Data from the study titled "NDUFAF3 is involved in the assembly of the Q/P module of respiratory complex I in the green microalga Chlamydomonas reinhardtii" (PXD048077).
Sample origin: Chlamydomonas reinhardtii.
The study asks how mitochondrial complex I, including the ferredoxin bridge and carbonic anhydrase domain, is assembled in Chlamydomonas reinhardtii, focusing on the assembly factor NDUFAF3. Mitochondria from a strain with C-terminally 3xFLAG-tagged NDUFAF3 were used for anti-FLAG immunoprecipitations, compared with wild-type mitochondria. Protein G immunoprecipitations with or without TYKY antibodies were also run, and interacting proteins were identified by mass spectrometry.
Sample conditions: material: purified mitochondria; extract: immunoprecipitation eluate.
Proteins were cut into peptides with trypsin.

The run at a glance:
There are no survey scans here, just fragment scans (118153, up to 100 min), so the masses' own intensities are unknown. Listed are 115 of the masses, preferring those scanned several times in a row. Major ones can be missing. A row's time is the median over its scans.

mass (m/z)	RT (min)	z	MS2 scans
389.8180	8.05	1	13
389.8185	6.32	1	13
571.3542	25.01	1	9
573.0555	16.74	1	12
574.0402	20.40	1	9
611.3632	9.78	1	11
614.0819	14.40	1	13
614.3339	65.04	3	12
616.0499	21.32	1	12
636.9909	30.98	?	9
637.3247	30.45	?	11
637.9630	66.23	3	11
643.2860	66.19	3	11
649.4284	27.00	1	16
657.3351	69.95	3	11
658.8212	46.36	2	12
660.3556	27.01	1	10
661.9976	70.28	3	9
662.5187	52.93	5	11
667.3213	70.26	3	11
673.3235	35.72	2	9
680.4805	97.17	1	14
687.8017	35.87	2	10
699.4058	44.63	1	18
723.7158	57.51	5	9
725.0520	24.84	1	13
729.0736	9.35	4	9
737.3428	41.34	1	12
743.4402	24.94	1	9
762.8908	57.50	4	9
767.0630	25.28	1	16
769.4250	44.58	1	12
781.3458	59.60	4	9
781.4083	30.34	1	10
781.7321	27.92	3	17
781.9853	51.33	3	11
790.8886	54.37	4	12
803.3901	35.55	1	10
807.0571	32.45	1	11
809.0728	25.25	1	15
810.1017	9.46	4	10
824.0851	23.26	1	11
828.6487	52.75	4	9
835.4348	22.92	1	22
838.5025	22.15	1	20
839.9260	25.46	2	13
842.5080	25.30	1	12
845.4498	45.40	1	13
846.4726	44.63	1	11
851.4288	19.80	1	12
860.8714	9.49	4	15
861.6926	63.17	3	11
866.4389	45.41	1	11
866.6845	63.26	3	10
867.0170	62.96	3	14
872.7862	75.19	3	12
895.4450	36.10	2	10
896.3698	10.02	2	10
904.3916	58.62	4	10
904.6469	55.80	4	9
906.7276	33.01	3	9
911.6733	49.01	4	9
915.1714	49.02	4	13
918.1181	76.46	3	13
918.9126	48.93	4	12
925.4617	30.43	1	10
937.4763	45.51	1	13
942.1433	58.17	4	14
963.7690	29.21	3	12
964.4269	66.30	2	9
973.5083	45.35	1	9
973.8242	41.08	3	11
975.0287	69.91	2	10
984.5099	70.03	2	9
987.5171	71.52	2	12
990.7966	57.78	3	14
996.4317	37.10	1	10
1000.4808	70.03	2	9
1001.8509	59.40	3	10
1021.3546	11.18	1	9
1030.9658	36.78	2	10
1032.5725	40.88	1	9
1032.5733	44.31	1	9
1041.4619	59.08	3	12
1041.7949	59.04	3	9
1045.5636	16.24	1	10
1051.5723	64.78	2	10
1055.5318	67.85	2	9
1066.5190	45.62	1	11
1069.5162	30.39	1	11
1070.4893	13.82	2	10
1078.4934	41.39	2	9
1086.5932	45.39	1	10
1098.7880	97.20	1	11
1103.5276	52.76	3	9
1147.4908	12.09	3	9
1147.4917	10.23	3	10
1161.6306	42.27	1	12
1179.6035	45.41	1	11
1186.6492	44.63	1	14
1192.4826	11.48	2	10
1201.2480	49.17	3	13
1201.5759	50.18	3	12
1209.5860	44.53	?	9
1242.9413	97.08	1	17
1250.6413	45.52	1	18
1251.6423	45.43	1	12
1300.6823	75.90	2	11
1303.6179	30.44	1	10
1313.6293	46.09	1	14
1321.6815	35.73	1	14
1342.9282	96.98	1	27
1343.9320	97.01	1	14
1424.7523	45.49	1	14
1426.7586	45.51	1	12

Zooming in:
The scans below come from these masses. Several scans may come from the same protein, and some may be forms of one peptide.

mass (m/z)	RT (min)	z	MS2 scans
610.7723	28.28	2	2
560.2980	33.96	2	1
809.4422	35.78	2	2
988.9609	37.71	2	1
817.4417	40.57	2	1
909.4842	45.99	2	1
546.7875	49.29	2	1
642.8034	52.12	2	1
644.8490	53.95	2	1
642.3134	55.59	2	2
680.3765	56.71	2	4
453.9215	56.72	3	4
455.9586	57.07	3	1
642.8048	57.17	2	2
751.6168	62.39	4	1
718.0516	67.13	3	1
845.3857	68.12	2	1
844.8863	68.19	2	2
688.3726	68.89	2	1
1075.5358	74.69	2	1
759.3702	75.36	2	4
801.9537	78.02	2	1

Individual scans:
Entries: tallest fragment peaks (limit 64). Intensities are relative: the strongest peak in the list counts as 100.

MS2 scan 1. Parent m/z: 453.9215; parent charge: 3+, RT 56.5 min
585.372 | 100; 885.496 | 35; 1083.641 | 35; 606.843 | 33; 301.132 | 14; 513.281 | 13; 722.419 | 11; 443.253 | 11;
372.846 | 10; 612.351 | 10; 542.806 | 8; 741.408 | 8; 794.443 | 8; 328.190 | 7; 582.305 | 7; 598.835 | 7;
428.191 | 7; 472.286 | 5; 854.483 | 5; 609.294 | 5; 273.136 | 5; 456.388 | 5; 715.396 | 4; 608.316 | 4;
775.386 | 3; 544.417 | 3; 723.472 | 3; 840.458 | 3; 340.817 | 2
Labelled peaks: 472.286 is y4 | 585.372 is y5 +L | 722.419 is y6 +H | 885.496 is y7 +Y | 443.253 is y7^2+ | 1083.641 is y9 +VV | 606.843 is y10^2+ +E | 775.386 is b6 | 273.136 is int. YH-CO | 301.132 is int. YH | 328.190 is int. EVV | 513.281 is int. VYHL
Suggested sequence: FEVVYHLLSPR
How sure: 99%
Source protein: NADH:ubiquinone oxidoreductase 30kDa subunit domain-containing protein (CHLRE_07g327400v5, A8IHL3)

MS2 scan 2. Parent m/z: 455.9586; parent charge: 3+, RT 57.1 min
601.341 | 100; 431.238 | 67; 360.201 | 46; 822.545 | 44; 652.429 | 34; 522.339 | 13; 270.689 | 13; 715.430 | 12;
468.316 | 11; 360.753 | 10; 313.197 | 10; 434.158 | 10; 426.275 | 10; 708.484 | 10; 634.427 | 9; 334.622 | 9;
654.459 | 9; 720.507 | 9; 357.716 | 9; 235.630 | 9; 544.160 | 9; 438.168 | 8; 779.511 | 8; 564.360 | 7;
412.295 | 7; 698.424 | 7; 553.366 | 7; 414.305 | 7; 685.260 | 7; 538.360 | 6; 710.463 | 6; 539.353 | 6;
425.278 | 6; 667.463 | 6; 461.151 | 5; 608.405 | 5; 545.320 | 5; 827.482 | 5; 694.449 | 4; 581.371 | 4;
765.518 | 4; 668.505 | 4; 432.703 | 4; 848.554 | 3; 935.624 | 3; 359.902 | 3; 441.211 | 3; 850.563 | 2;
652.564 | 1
Labelled peaks: 360.201 is y4 | 431.238 is y5 +A | 601.341 is y7 +GL | 357.716 is y8^2+ +L | 426.275 is b4 | 539.353 is b5 +I | 652.429 is b6 +L | 765.518 is b7 +L | 822.545 is b8 +G | 935.624 is b9 +L | 468.316 is b9^2+ | 522.339 is b5-NH3 | 634.427 is b6-H2O | 425.278 is int. PTIL | 538.360 is int. PTILL
Suggested sequence: VKPTILLGLAGAGR
How sure: 99%
Source protein: Malic enzyme (CHLRE_06g268750v5, A0A2K3DN65)

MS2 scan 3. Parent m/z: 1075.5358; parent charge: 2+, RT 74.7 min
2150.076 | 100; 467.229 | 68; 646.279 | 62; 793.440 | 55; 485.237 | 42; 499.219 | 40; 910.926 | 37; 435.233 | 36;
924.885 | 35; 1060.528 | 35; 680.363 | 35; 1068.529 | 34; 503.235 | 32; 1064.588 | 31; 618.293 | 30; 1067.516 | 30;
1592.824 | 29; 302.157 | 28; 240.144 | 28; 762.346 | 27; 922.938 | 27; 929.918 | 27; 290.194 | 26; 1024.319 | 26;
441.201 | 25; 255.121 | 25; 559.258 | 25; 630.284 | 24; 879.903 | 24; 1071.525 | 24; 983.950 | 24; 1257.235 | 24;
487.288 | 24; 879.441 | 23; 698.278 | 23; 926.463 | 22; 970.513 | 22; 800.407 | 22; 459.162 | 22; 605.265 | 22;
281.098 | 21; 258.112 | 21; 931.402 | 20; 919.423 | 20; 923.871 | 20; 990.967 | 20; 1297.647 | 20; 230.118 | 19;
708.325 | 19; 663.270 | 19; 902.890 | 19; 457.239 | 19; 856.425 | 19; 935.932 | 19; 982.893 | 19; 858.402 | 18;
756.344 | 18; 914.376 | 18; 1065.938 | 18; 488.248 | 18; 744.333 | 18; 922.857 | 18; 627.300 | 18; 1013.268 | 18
Labelled peaks: 680.363 is y6 | 793.440 is y7 +I | 302.157 is b3 +GLM | 559.258 is b5 +QE | 646.279 is b6 +S | 856.425 is b8 +PL | 618.293 is a6 | 2150.076 is prec
Suggested sequence: GLMQESPLNVC[Carbamidomethyl]QILDYAAK
How sure: 90%
Source protein: Uncharacterized protein (CHLRE_03g211745v5, A0A2K3DZZ3)

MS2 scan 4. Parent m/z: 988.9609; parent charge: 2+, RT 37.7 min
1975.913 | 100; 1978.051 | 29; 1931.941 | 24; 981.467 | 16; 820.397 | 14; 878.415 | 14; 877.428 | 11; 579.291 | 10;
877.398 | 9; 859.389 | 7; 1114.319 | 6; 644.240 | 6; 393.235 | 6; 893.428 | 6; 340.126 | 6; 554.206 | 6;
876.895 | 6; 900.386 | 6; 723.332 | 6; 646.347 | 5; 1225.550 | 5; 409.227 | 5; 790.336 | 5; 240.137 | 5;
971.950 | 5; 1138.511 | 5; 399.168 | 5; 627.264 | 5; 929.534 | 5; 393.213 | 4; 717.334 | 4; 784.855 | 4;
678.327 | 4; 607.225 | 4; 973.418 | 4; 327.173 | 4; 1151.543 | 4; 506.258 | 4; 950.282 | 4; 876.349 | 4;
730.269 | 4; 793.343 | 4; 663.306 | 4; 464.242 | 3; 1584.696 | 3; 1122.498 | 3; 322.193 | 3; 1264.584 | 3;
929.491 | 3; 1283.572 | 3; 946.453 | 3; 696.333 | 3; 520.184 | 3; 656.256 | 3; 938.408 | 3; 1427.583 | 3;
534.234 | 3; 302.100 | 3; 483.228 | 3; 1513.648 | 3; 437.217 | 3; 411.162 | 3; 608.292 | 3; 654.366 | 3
Labelled peaks: 322.193 is y2 +FR | 579.291 is y5 +DAA | 723.332 is y7 +GS | 820.397 is y8 +P | 877.428 is y9 +G | 1138.511 is y12 +SSS | 1225.550 is y13 +S | 876.895 is y20^2+ | 393.213 is b4 | 464.242 is b5 +A | 608.292 is b7 +SG | 1513.648 is b18 | 1584.696 is b19 +A | 859.389 is y9-H2O | 946.453 is y10-H2O | 877.398 is y20^2+ iso1
Suggested sequence: [Gln->pyro-Glu]-QLPAASGSGSSSSGPGSDAAFR
How sure: 99%
Source protein: Uncharacterized protein (CHLRE_03g211745v5, A0A2K3DZZ3)

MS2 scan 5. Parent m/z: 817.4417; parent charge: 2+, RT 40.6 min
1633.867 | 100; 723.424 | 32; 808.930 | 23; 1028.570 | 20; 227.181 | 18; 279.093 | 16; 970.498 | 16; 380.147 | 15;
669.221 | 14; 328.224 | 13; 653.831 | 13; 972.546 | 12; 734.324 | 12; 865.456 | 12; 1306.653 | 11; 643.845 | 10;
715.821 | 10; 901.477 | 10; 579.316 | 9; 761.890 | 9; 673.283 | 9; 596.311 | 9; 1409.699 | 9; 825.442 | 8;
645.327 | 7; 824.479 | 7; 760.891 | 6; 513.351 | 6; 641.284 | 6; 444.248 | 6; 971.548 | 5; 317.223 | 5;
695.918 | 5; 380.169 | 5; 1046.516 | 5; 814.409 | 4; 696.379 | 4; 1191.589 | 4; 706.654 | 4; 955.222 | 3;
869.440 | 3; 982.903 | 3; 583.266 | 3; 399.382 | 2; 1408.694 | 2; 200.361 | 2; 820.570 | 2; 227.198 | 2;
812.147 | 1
Labelled peaks: 513.351 is y4 | 723.424 is y6 +GH[Oxidation] | 824.479 is y7 +T | 971.548 is y8 +F | 1028.570 is y9 +G | 596.311 is y10^2+ +Y | 1306.653 is y11 +D | 653.831 is y11^2+ | 760.891 is y13^2+ +LT | 328.224 is b3 +ILT | 645.327 is b6-H2O | 808.930 is prec-NH3^2+ | 1633.867 is prec | 380.147 is int. TDY
Suggested sequence: ILTDYGFTGH[Oxidation]PLRK
How sure: 70%
Source protein: NADH:ubiquinone oxidoreductase 30kDa subunit domain-containing protein (CHLRE_07g327400v5, A8IHL3), if the peptide is right

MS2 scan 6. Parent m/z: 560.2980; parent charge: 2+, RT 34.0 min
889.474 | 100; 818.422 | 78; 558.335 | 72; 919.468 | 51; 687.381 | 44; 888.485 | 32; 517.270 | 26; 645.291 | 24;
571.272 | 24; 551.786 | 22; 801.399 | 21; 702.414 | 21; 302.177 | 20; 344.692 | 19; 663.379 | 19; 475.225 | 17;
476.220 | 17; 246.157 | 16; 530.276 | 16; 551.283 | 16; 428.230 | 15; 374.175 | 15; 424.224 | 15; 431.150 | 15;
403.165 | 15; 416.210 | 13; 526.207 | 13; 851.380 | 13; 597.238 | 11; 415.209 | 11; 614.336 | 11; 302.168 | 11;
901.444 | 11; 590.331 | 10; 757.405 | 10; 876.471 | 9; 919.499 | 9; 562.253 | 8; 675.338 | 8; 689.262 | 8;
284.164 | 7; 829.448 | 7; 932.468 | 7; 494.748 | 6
Labelled peaks: 246.157 is y2 +AR | 558.335 is y5 +LQA | 687.381 is y6 +E | 818.422 is y7 +M | 919.468 is y8 +T | 302.168 is b3 +SLT | 562.253 is b5 +ME | 675.338 is b6 +L | 428.230 is y4-NH3 | 801.399 is y7-NH3 | 901.444 is y8-H2O | 284.164 is b3-H2O | 415.209 is b4-H2O | 551.283 is prec-H2O^2+ | 551.786 is prec-NH3^2+ | 374.175 is int. MEL | 475.225 is int. LTME
Suggested sequence: SLTMELQAAR
How sure: 99%
Source protein: Malic enzyme (CHLRE_06g268750v5, A0A2K3DN65)

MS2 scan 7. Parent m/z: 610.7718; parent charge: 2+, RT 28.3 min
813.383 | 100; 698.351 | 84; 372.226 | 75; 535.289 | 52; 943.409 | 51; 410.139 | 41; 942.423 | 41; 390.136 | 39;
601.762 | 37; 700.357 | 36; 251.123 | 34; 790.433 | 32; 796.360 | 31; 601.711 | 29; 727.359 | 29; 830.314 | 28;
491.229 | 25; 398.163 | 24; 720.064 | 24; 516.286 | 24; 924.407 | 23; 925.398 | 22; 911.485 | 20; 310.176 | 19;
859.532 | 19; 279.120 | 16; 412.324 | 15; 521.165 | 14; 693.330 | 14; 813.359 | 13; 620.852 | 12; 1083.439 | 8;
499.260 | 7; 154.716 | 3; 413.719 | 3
Labelled peaks: 372.226 is y3 +QPK | 535.289 is y4 +Y | 698.351 is y5 +Y | 813.383 is y6 +D | 942.423 is y7 +E | 279.120 is b2 +FM | 796.360 is y6-NH3 | 924.407 is y7-H2O | 925.398 is y7-NH3 | 251.123 is a2 | 601.762 is prec-H2O^2+
Suggested sequence: FMEDYYQPK
How sure: 99%
Source protein: Malic enzyme (CHLRE_06g268750v5, A0A2K3DN65)

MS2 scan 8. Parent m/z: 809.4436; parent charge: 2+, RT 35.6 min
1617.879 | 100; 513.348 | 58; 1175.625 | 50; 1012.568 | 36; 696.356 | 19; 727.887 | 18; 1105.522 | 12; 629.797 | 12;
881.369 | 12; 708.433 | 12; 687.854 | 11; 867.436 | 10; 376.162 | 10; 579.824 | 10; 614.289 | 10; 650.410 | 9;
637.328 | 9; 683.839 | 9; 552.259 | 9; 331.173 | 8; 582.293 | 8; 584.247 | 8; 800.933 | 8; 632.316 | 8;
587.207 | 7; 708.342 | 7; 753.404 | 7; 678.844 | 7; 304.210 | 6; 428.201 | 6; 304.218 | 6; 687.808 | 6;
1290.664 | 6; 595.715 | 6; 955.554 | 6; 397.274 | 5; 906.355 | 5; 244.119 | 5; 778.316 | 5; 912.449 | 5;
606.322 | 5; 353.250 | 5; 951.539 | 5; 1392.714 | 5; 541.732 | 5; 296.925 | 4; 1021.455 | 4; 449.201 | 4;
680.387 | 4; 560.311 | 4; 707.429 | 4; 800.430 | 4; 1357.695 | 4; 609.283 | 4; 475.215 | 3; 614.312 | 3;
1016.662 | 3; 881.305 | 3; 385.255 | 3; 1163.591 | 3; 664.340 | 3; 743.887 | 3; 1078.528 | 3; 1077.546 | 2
Labelled peaks: 513.348 is y4 | 650.410 is y5 +H | 707.429 is y6 +G | 955.554 is y8 +FT | 1012.568 is y9 +G | 1175.625 is y10 +Y | 1290.664 is y11 +D | 696.356 is y12^2+ +T | 606.322 is b5 | 1105.522 is b10 | 637.328 is y11-NH3^2+ | 687.854 is y12-NH3^2+ | 743.887 is y13-H2O^2+ | 727.887 is b13-NH3^2+ | 800.430 is prec-H2O^2+ | 800.933 is prec-NH3^2+ | 1617.879 is prec
Suggested sequence: ILTDYGFTGHPLRK
How sure: 99%
Source protein: NADH:ubiquinone oxidoreductase 30kDa subunit domain-containing protein (CHLRE_07g327400v5, A8IHL3)

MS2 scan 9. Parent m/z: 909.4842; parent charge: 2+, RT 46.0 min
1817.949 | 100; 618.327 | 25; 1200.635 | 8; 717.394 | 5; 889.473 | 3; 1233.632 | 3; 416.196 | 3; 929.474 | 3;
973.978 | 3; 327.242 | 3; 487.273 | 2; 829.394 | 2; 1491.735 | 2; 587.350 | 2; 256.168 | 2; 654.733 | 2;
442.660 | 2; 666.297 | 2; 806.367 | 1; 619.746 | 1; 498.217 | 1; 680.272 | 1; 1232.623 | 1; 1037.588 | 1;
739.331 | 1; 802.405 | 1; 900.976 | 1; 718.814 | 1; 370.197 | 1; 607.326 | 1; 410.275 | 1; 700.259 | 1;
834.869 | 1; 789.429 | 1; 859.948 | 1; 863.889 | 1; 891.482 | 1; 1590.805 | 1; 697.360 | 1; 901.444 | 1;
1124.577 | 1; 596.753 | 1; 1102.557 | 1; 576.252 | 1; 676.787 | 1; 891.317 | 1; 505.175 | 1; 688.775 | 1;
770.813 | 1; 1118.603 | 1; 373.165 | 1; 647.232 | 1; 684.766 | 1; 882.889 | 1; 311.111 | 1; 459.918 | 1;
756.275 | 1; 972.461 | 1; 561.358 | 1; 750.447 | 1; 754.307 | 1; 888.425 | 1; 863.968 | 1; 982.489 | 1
Labelled peaks: 618.327 is y5 | 717.394 is y6 +V | 889.473 is y8 +TA | 1232.623 is y11 +DEV | 1491.735 is y13 +C[Carbamidomethyl]V | 1590.805 is y14 +V | 859.948 is y15^2+ +K | 327.242 is b3 +VKV | 487.273 is b4 +C[Carbamidomethyl] | 929.474 is b8 | 1200.635 is b11 +TAV | 900.976 is prec-NH3^2+ | 1817.949 is prec
Suggested sequence: VKVC[Carbamidomethyl]VDEVTAVPTLC[Carbamidomethyl]K
How sure: 99%
Source protein: NADH:ubiquinone oxidoreductase 30kDa subunit domain-containing protein (CHLRE_07g327400v5, A8IHL3)

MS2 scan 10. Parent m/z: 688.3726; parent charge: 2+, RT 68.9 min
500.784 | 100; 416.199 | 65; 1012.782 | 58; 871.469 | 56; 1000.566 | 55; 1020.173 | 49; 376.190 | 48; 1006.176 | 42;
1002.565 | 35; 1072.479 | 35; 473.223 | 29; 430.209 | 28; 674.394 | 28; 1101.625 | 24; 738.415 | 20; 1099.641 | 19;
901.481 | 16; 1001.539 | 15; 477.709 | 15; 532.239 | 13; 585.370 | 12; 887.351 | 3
Compared with scan 1, the neutral mass is about 15.99 Da heavier. Shared peaks include that scan's y5. Moved by the same mass: that scan's y6 to 738.415, y7 to 901.481, y9 to 1099.641.
Labelled peaks: 585.370 is y5 | 738.415 is y6 +H[Oxidation] | 901.481 is y7 +Y | 1000.566 is y8 +V | 500.784 is y8^2+ | 1099.641 is y9 +V | 376.190 is b3 +FEV | 430.209 is int. YH[Oxidation]L
Suggested sequence: FEVVYH[Oxidation]LLSPR
How sure: 65%
Other contenders: FEVVYHLLSP[Oxidation]R (10%)
Source protein: NADH:ubiquinone oxidoreductase 30kDa subunit domain-containing protein (CHLRE_07g327400v5, A8IHL3), if the peptide is right

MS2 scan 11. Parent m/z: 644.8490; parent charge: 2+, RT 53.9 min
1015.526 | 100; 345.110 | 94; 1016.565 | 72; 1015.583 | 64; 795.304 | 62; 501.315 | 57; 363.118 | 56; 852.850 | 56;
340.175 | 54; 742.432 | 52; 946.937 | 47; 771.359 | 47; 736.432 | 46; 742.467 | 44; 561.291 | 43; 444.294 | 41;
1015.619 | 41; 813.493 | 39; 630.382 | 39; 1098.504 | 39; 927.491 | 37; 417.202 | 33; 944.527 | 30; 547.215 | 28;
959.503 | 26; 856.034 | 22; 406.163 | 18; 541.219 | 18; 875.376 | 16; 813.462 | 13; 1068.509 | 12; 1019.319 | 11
Labelled peaks: 444.294 is y4 | 501.315 is y5 +G | 742.467 is y7 +LQ | 813.493 is y8 +A | 944.527 is y9 +M | 1015.583 is y10 +A | 1015.526 is b10 | 927.491 is y9-NH3 | 771.359 is b7-NH3 | 363.118 is int. C[Carbamidomethyl]AM
Suggested sequence: LC[Carbamidomethyl]AMALQGLGVR
How sure: 99%
Source protein: Uncharacterized protein (CHLRE_03g211745v5, A0A2K3DZZ3)

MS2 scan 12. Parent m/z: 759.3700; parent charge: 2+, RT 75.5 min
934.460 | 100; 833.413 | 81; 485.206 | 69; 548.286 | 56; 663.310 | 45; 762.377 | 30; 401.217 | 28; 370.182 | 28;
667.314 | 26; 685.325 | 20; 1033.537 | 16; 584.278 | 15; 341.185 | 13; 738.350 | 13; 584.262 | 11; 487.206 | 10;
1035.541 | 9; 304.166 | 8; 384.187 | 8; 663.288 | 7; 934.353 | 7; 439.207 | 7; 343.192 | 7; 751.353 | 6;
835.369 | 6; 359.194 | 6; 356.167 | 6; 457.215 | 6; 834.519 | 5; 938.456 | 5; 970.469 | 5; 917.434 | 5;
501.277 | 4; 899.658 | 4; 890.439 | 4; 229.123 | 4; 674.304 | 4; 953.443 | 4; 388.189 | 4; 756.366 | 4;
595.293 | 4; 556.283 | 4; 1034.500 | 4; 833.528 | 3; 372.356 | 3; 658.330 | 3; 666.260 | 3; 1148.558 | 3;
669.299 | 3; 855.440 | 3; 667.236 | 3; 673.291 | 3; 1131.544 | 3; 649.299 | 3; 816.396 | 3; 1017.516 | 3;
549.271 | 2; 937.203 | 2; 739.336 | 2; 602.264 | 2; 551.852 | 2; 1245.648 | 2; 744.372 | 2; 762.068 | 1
Labelled peaks: 304.166 is y2 +ER | 401.217 is y3 +P | 548.286 is y4 +F | 663.310 is y5 +D | 762.377 is y6 +V | 833.413 is y7 +A | 934.460 is y8 +T | 1033.537 is y9 +V | 1148.558 is y10 +D | 370.182 is b3 +C[Pyro-carbamidomethyl]LL | 485.206 is b4 +D | 584.278 is b5 +V | 685.325 is b6 +T | 756.366 is b7 +A | 855.440 is b8 +V | 970.469 is b9 +D | 384.187 is y3-NH3 | 744.372 is y6-H2O | 816.396 is y7-NH3 | 917.434 is y8-NH3 | 1131.544 is y10-NH3 | 667.314 is b6-H2O | 738.350 is b7-H2O | 457.215 is a4 | 556.283 is a5
Suggested sequence: C[Pyro-carbamidomethyl]LLDVTAVDFPER
How sure: 70%
Source protein: NADH:ubiquinone oxidoreductase 30kDa subunit domain-containing protein (CHLRE_07g327400v5, A8IHL3), if the peptide is right

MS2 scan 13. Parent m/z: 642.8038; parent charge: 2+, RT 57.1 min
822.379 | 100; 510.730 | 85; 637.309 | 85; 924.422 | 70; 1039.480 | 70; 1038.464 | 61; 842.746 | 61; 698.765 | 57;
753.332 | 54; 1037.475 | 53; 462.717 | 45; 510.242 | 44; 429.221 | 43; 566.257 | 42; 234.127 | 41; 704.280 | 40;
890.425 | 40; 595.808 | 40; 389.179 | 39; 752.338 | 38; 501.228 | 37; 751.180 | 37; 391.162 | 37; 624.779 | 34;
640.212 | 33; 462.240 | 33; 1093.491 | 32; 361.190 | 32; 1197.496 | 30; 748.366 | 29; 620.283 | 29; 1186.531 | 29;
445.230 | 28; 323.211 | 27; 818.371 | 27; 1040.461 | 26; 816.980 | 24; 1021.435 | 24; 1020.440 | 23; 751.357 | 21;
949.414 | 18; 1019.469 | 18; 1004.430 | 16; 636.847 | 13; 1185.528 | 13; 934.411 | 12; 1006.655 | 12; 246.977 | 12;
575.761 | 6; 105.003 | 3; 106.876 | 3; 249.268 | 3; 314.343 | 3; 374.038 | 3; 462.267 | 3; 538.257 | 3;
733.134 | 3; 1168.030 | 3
Labelled peaks: 637.309 is y4 | 752.338 is y5 +N[Deamidated] | 924.422 is y7 +TA | 462.717 is y7^2+ | 1038.464 is y8 +N | 1185.528 is y9 +F | 361.190 is b3 +VFN | 462.240 is b4 +T | 620.283 is y4-NH3 | 1020.440 is y8-H2O | 1021.435 is y8-NH3 | 510.730 is y8-H2O^2+
Suggested sequence: VFNTAN[Deamidated]WFER
How sure: 95%
Source protein: NADH:ubiquinone oxidoreductase 30kDa subunit domain-containing protein (CHLRE_07g327400v5, A8IHL3)

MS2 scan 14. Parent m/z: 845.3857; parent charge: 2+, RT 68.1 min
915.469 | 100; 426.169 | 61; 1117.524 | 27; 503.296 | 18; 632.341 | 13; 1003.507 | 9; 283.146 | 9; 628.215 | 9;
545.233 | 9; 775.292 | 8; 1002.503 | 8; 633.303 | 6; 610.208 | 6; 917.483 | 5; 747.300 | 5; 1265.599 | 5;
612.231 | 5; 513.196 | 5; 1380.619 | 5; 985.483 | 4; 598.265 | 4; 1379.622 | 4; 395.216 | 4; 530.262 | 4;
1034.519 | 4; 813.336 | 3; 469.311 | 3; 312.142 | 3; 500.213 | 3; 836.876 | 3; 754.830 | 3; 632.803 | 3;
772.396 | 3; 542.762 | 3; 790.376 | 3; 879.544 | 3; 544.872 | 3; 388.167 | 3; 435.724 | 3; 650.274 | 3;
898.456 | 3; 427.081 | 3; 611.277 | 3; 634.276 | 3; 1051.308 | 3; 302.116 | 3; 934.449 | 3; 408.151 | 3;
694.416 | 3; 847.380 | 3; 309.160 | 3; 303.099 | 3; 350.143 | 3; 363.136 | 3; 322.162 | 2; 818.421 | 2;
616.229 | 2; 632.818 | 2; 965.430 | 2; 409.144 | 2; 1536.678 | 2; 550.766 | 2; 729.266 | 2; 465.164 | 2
Labelled peaks: 503.296 is y4 | 632.341 is y5 +E | 818.421 is y6 +W | 915.469 is y7 +P | 1002.503 is y8 +S | 1117.524 is y9 +N[Deamidated] | 632.803 is y10^2+ +F | 1379.622 is y11 +D | 426.169 is b3 +YFD | 775.292 is b6 +FN[Deamidated]S | 898.456 is y7-NH3 | 985.483 is y8-NH3 | 754.830 is y12-H2O^2+ | 408.151 is b3-H2O | 283.146 is a2 | 747.300 is a6 | 836.876 is prec-NH3^2+ | 465.164 is int. DFN[Deamidated]S | 500.213 is int. SPWE | 530.262 is int. WETL | 1003.507 is y8 iso1 | 1380.619 is y11 iso1
Suggested sequence: YFDFN[Deamidated]SPWETLNR
How sure: 99%
Source protein: NADH:ubiquinone oxidoreductase 30kDa subunit domain-containing protein (CHLRE_07g327400v5, A8IHL3)

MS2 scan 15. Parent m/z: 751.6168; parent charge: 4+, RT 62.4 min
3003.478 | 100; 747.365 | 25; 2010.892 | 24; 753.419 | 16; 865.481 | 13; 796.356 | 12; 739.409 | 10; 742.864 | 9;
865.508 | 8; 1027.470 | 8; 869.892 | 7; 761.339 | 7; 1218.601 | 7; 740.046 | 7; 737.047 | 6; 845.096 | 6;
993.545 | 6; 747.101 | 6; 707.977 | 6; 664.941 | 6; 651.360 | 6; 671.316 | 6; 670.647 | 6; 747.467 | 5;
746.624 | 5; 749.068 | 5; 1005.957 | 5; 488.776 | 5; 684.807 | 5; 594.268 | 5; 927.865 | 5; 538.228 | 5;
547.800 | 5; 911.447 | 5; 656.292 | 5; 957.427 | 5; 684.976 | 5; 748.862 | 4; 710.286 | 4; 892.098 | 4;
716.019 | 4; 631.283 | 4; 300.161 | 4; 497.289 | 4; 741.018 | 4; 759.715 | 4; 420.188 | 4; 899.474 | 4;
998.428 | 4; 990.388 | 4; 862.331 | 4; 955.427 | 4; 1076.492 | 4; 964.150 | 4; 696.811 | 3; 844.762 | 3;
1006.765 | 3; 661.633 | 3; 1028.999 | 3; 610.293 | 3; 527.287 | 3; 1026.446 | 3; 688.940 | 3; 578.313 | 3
Labelled peaks: 651.360 is y5 | 865.508 is y7 +LT | 993.545 is y8 +Q | 497.289 is y8^2+ | 547.800 is y9^2+ +T | 631.283 is b11^2+ | 696.811 is b12^2+ +M | 796.356 is b14^2+ +QA | 869.892 is b15^2+ +F | 955.427 is b17^2+ +GN | 2010.892 is b18 +T | 1005.957 is b18^2+ | 488.776 is y8-NH3^2+ | 747.101 is prec-H2O^4+ | 747.365 is prec-NH3^4+ | 420.188 is int. FGNT
Suggested sequence: TTDKDYIASEHMQAFGNTQLTDYIIK
How sure: 90%
Source protein: NADH:ubiquinone oxidoreductase 30kDa subunit domain-containing protein (CHLRE_07g327400v5, A8IHL3)

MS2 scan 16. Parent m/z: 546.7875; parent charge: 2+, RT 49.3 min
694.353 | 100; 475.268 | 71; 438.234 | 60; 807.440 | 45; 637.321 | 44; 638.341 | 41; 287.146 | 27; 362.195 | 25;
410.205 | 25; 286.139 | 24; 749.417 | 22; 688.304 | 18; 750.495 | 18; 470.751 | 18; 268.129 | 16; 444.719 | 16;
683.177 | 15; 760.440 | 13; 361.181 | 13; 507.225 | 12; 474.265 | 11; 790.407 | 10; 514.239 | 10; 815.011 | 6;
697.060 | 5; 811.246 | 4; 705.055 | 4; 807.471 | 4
Labelled peaks: 361.181 is y3 +ADR | 474.265 is y4 +L | 637.321 is y5 +Y | 694.353 is y6 +G | 807.440 is y7 +L | 286.139 is b3 +EGV | 790.407 is y7-NH3 | 268.129 is b3-H2O | 438.234 is b5-H2O
Suggested sequence: EGVLGYLADR
How sure: 99%
Source protein: Uncharacterized protein (CHLRE_03g211745v5, A0A2K3DZZ3)

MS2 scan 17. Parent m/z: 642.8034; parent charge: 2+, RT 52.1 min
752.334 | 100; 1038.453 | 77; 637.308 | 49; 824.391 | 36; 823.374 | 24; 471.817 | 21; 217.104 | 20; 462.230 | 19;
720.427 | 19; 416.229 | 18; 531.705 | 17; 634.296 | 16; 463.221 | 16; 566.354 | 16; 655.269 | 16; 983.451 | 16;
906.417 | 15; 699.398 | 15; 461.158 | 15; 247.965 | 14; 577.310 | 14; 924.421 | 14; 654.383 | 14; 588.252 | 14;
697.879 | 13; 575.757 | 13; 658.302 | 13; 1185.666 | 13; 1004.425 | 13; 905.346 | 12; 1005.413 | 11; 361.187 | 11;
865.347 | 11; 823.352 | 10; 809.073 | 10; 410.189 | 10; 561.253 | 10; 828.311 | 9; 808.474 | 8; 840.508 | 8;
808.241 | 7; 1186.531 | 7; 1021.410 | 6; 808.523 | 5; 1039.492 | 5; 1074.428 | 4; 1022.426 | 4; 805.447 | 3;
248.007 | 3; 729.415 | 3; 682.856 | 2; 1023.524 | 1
The same precursor as scan 13, but 5 min earlier. The peaks in common include that scan's b3, b4, y4, y5, y7 and y8.
Labelled peaks: 637.308 is y4 | 752.334 is y5 +N[Deamidated] | 823.374 is y6 +A | 924.421 is y7 +T | 1038.453 is y8 +N | 361.187 is b3 +VFN | 462.230 is b4 +T | 906.417 is y7-H2O | 634.296 is prec-NH3^2+
Suggested sequence: VFNTAN[Deamidated]WFER
How sure: 99%
Source protein: NADH:ubiquinone oxidoreductase 30kDa subunit domain-containing protein (CHLRE_07g327400v5, A8IHL3)

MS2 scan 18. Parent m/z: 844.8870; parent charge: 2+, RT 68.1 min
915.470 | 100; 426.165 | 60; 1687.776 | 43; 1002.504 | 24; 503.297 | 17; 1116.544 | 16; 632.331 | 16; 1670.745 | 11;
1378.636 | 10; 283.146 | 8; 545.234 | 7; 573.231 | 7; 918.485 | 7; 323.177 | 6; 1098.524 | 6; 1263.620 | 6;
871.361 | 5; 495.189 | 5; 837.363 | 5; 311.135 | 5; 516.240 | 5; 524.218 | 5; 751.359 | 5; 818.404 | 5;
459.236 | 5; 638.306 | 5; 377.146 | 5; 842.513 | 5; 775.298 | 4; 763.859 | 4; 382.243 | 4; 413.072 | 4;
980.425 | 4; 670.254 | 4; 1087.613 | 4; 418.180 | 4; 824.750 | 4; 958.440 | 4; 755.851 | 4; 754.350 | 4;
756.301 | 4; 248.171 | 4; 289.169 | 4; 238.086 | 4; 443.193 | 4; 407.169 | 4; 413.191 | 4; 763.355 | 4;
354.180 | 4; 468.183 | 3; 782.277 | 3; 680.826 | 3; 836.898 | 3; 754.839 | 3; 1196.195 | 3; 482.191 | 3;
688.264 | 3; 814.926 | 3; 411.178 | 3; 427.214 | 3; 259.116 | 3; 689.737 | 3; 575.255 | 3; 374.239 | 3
Relative to scan 14, this peptide measures about 1.00 Da lighter. Shared peaks include scan 14's b3, y4, y5, y6, y7 and y8. Moved by the same mass: that scan's y9 to 1116.544, y11 to 1378.636.
Labelled peaks: 503.297 is y4 | 632.331 is y5 +E | 818.404 is y6 +W | 915.470 is y7 +P | 1002.504 is y8 +S | 1116.544 is y9 +N | 1263.620 is y10 +F | 1378.636 is y11 +D | 763.355 is y12^2+ +F | 311.135 is b2 +YF | 426.165 is b3 +D | 573.231 is b4 +F | 871.361 is b7 +NSP | 1098.524 is y9-H2O | 680.826 is y11-H2O^2+ | 754.350 is y12-H2O^2+ | 754.839 is y12-NH3^2+ | 670.254 is b5-NH3 | 756.301 is b6-H2O | 283.146 is a2 | 377.146 is int. DFN | 763.859 is y12^2+ iso1
Suggested sequence: YFDFNSPWETLNR
How sure: 99%
Source protein: NADH:ubiquinone oxidoreductase 30kDa subunit domain-containing protein (CHLRE_07g327400v5, A8IHL3)

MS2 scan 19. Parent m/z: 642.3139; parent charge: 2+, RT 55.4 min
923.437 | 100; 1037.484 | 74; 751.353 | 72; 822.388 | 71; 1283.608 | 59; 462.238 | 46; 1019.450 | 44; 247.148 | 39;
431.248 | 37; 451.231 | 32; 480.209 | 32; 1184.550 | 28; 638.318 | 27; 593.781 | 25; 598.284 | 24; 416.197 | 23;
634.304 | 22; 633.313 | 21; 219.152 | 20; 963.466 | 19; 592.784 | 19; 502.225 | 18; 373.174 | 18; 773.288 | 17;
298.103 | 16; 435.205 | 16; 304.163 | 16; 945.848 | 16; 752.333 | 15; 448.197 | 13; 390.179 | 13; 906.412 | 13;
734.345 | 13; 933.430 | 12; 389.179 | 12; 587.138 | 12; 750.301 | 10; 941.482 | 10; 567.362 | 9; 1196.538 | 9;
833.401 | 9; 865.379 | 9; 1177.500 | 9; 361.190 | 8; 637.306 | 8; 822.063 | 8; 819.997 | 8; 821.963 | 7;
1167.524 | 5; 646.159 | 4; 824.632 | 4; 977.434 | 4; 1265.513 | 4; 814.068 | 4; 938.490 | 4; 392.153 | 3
Compared with scan 17, the neutral mass is about 0.98 Da lighter. Recurring here: that scan's b3, b4 and y4. Moved by the same mass: scan 17's y5 to 751.353, y6 to 822.388, y7 to 923.437, y8 to 1037.484.
Labelled peaks: 304.163 is y2 +ER | 451.231 is y3 +F | 637.306 is y4 +W | 751.353 is y5 +N | 822.388 is y6 +A | 923.437 is y7 +T | 1037.484 is y8 +N | 1184.550 is y9 +F | 592.784 is y9^2+ | 247.148 is b2 +VF | 361.190 is b3 +N | 462.238 is b4 +T | 833.401 is b7 +ANW | 906.412 is y7-NH3 | 1019.450 is y8-H2O | 1167.524 is y9-NH3 | 219.152 is a2 | 633.313 is prec-H2O^2+ | 448.197 is int. NWF
Suggested sequence: VFNTANWFER
How sure: 99%
Source protein: NADH:ubiquinone oxidoreductase 30kDa subunit domain-containing protein (CHLRE_07g327400v5, A8IHL3)

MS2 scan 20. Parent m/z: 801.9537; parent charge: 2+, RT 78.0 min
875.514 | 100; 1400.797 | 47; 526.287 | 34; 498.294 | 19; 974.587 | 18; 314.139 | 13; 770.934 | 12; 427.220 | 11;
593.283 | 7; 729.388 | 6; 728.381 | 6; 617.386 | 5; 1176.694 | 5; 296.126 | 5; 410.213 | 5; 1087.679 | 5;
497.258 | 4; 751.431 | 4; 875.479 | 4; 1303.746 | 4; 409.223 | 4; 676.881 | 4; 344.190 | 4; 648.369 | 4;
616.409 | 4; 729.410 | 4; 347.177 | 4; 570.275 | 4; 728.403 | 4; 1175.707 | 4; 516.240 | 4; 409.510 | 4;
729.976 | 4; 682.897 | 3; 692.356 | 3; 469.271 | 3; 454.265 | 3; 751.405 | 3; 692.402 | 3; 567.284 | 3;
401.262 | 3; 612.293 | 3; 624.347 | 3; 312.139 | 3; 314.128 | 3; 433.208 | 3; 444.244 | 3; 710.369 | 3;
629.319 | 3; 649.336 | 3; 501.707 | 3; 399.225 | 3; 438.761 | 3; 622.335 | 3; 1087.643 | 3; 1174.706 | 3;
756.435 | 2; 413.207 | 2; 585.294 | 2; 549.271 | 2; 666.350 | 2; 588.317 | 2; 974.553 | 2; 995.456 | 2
Labelled peaks: 875.514 is y7 | 974.587 is y8 +V | 1087.679 is y9 +L | 1174.706 is y10 +S | 1303.746 is y11 +E | 1400.797 is y12 +P | 751.431 is y13^2+ +T | 516.240 is b5 | 629.319 is b6 +L | 728.381 is b7 +V | 692.402 is y12-NH3^2+ | 710.369 is b7-H2O | 427.220 is int. PESL | 526.287 is int. PESLV | 1175.707 is y10 iso1
Suggested sequence: TTPESLVPLMVFLR
How sure: 99%
Source protein: NADH:ubiquinone oxidoreductase 30kDa subunit domain-containing protein (CHLRE_07g327400v5, A8IHL3)

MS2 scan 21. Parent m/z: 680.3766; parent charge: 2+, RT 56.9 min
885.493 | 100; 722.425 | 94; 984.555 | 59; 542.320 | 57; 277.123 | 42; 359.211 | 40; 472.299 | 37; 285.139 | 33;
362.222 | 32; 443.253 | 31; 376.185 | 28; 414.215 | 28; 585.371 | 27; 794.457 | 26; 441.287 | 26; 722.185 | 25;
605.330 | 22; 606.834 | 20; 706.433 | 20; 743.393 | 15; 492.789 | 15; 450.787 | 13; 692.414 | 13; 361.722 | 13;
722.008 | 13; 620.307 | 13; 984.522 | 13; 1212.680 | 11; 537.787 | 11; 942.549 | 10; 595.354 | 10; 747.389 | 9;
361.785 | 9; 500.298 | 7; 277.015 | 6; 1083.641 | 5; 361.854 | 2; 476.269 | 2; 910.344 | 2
The same neutral mass as scan 1, in a different charge state and at about the same time. Shared peaks include scan 1's y5, y6, y7, y7^2+, y9 and y10^2+.
Labelled peaks: 585.371 is y5 | 722.425 is y6 +H | 361.722 is y6^2+ | 885.493 is y7 +Y | 443.253 is y7^2+ | 984.555 is y8 +V | 492.789 is y8^2+ | 1083.641 is y9 +V | 542.320 is y9^2+ | 1212.680 is y10 +E | 606.834 is y10^2+ | 277.123 is b2 +FE | 376.185 is b3 +V | 620.307 is b5-H2O | 414.215 is int. YHL
Suggested sequence: FEVVYHLLSPR
How sure: 99%
Source protein: NADH:ubiquinone oxidoreductase 30kDa subunit domain-containing protein (CHLRE_07g327400v5, A8IHL3)

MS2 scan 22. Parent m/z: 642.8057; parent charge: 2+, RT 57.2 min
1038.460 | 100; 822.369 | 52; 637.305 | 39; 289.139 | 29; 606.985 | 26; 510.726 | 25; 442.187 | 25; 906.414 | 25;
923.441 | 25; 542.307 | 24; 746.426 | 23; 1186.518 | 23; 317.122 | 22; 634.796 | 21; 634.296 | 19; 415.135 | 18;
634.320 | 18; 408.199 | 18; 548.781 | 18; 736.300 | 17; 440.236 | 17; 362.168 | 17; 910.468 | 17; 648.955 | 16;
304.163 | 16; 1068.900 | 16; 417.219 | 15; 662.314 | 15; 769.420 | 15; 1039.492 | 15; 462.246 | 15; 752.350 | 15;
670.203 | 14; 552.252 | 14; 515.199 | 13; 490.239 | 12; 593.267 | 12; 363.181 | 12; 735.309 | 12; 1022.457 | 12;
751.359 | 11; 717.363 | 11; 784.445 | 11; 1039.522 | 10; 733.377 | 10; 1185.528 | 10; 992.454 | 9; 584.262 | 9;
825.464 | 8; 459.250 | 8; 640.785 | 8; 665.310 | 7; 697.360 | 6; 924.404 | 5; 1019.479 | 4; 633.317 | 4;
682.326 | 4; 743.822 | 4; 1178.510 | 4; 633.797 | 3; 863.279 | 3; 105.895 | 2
Same precursor as scan 13 and at about the same time. A modification may sit on another residue here, which would move the fragments between the two sites. The peaks in common include scan 13's y4, y8 and y9.
Labelled peaks: 304.163 is y2 +ER | 637.305 is y4 +WF | 751.359 is y5 +N | 923.441 is y7 +TA | 1038.460 is y8 +N[Deamidated] | 1185.528 is y9 +F | 593.267 is y9^2+ | 362.168 is b3 +VFN[Deamidated] | 906.414 is y7-NH3 | 510.726 is y8-H2O^2+ | 584.262 is y9-H2O^2+ | 633.797 is prec-H2O^2+ | 634.296 is prec-NH3^2+ | 634.796 is prec-NH3^2+ iso1
Suggested sequence: VFN[Deamidated]TANWFER
How sure: 98%
Source protein: NADH:ubiquinone oxidoreductase 30kDa subunit domain-containing protein (CHLRE_07g327400v5, A8IHL3)

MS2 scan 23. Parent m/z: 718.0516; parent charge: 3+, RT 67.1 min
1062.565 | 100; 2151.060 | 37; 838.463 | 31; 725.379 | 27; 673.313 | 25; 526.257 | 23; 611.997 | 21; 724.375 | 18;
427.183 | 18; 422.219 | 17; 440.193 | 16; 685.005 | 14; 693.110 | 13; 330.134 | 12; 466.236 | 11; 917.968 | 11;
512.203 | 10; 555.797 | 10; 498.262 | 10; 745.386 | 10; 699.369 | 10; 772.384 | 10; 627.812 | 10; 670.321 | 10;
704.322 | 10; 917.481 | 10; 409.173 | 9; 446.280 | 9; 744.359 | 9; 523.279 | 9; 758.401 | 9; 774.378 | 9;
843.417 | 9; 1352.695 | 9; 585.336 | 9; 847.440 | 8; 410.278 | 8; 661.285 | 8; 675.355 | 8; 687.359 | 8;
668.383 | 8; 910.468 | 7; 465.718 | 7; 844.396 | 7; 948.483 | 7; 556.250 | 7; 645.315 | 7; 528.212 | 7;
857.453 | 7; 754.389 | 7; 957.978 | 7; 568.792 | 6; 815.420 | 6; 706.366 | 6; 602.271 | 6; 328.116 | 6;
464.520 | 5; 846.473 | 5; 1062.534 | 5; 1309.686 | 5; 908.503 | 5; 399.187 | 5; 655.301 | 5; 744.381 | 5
Labelled peaks: 724.375 is y7 | 1062.565 is y10 +PQI | 917.481 is y17^2+ | 744.359 is b7 | 843.417 is b8 +V | 706.366 is y7-H2O | 948.483 is y9-NH3 | 523.279 is y10-NH3^2+ | 328.116 is int. PDD | 427.183 is int. VPDD | 687.359 is int. PQIPHN | 725.379 is y7 iso1
Suggested sequence: FAVPDDVVFVPQIPHNATGK as its M+1 isotope
How sure: 90%
Source protein: Uncharacterized protein (CHLRE_03g211745v5, A0A2K3DZZ3)

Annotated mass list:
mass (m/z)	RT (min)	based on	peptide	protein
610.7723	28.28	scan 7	FMEDYYQPK	Malic enzyme (A0A2K3DN65)
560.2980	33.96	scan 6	SLTMELQAAR	Malic enzyme (A0A2K3DN65)
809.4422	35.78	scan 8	ILTDYGFTGHPLRK	NADH:ubiquinone oxidoreductase 30kDa subunit domain-containing protein (A8IHL3)
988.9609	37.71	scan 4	[Gln->pyro-Glu]-QLPAASGSGSSSSGPGSDAAFR	Uncharacterized protein (A0A2K3DZZ3)
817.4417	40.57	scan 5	ILTDYGFTGH[Oxidation]PLRK (uncertain)	NADH:ubiquinone oxidoreductase 30kDa subunit domain-containing protein (A8IHL3), if the peptide is right
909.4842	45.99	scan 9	VKVC[Carbamidomethyl]VDEVTAVPTLC[Carbamidomethyl]K	NADH:ubiquinone oxidoreductase 30kDa subunit domain-containing protein (A8IHL3)
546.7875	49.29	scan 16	EGVLGYLADR	Uncharacterized protein (A0A2K3DZZ3)
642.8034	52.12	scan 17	VFNTAN[Deamidated]WFER	NADH:ubiquinone oxidoreductase 30kDa subunit domain-containing protein (A8IHL3)
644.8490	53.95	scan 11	LC[Carbamidomethyl]AMALQGLGVR	Uncharacterized protein (A0A2K3DZZ3)
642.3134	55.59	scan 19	VFNTANWFER	NADH:ubiquinone oxidoreductase 30kDa subunit domain-containing protein (A8IHL3)
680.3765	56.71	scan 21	FEVVYHLLSPR	NADH:ubiquinone oxidoreductase 30kDa subunit domain-containing protein (A8IHL3)
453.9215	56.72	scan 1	FEVVYHLLSPR	NADH:ubiquinone oxidoreductase 30kDa subunit domain-containing protein (A8IHL3)
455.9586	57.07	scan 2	VKPTILLGLAGAGR	Malic enzyme (A0A2K3DN65)
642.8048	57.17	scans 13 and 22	VFN[Deamidated]TANWFER	NADH:ubiquinone oxidoreductase 30kDa subunit domain-containing protein (A8IHL3)
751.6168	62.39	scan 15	TTDKDYIASEHMQAFGNTQLTDYIIK	NADH:ubiquinone oxidoreductase 30kDa subunit domain-containing protein (A8IHL3)
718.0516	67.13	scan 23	FAVPDDVVFVPQIPHNATGK as its M+1 isotope	Uncharacterized protein (A0A2K3DZZ3)
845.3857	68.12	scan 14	YFDFN[Deamidated]SPWETLNR	NADH:ubiquinone oxidoreductase 30kDa subunit domain-containing protein (A8IHL3)
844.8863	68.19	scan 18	YFDFNSPWETLNR	NADH:ubiquinone oxidoreductase 30kDa subunit domain-containing protein (A8IHL3)
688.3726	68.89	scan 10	FEVVYH[Oxidation]LLSPR (uncertain)	NADH:ubiquinone oxidoreductase 30kDa subunit domain-containing protein (A8IHL3), if the peptide is right
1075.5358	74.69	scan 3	GLMQESPLNVC[Carbamidomethyl]QILDYAAK	Uncharacterized protein (A0A2K3DZZ3)
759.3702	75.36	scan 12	C[Pyro-carbamidomethyl]LLDVTAVDFPER (uncertain)	NADH:ubiquinone oxidoreductase 30kDa subunit domain-containing protein (A8IHL3), if the peptide is right
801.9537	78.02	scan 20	TTPESLVPLMVFLR	NADH:ubiquinone oxidoreductase 30kDa subunit domain-containing protein (A8IHL3)

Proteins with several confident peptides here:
- Scans 1, 8, 9, 13, 14, 15, 17, 18, 19, 20, 21 and 22: 7 peptides of NADH:ubiquinone oxidoreductase 30kDa subunit domain-containing protein (CHLRE_07g327400v5, A8IHL3). These scans cover residues 74-99, 126-139, 164-174, 181-206, 225-238 and 270-282 of its 282 residues. Scans 5, 10 and 12 may belong here too.
- Scans 2, 6 and 7: 3 peptides of Malic enzyme (CHLRE_06g268750v5, A0A2K3DN65). These scans cover residues 96-114 and 439-452 of its 637 residues.
- Scans 3, 4, 11, 16 and 23: 5 peptides of Uncharacterized protein (CHLRE_03g211745v5, A0A2K3DZZ3). These scans cover residues 3-21, 51-62, 369-390, 535-544 and 548-567 of its 599 residues.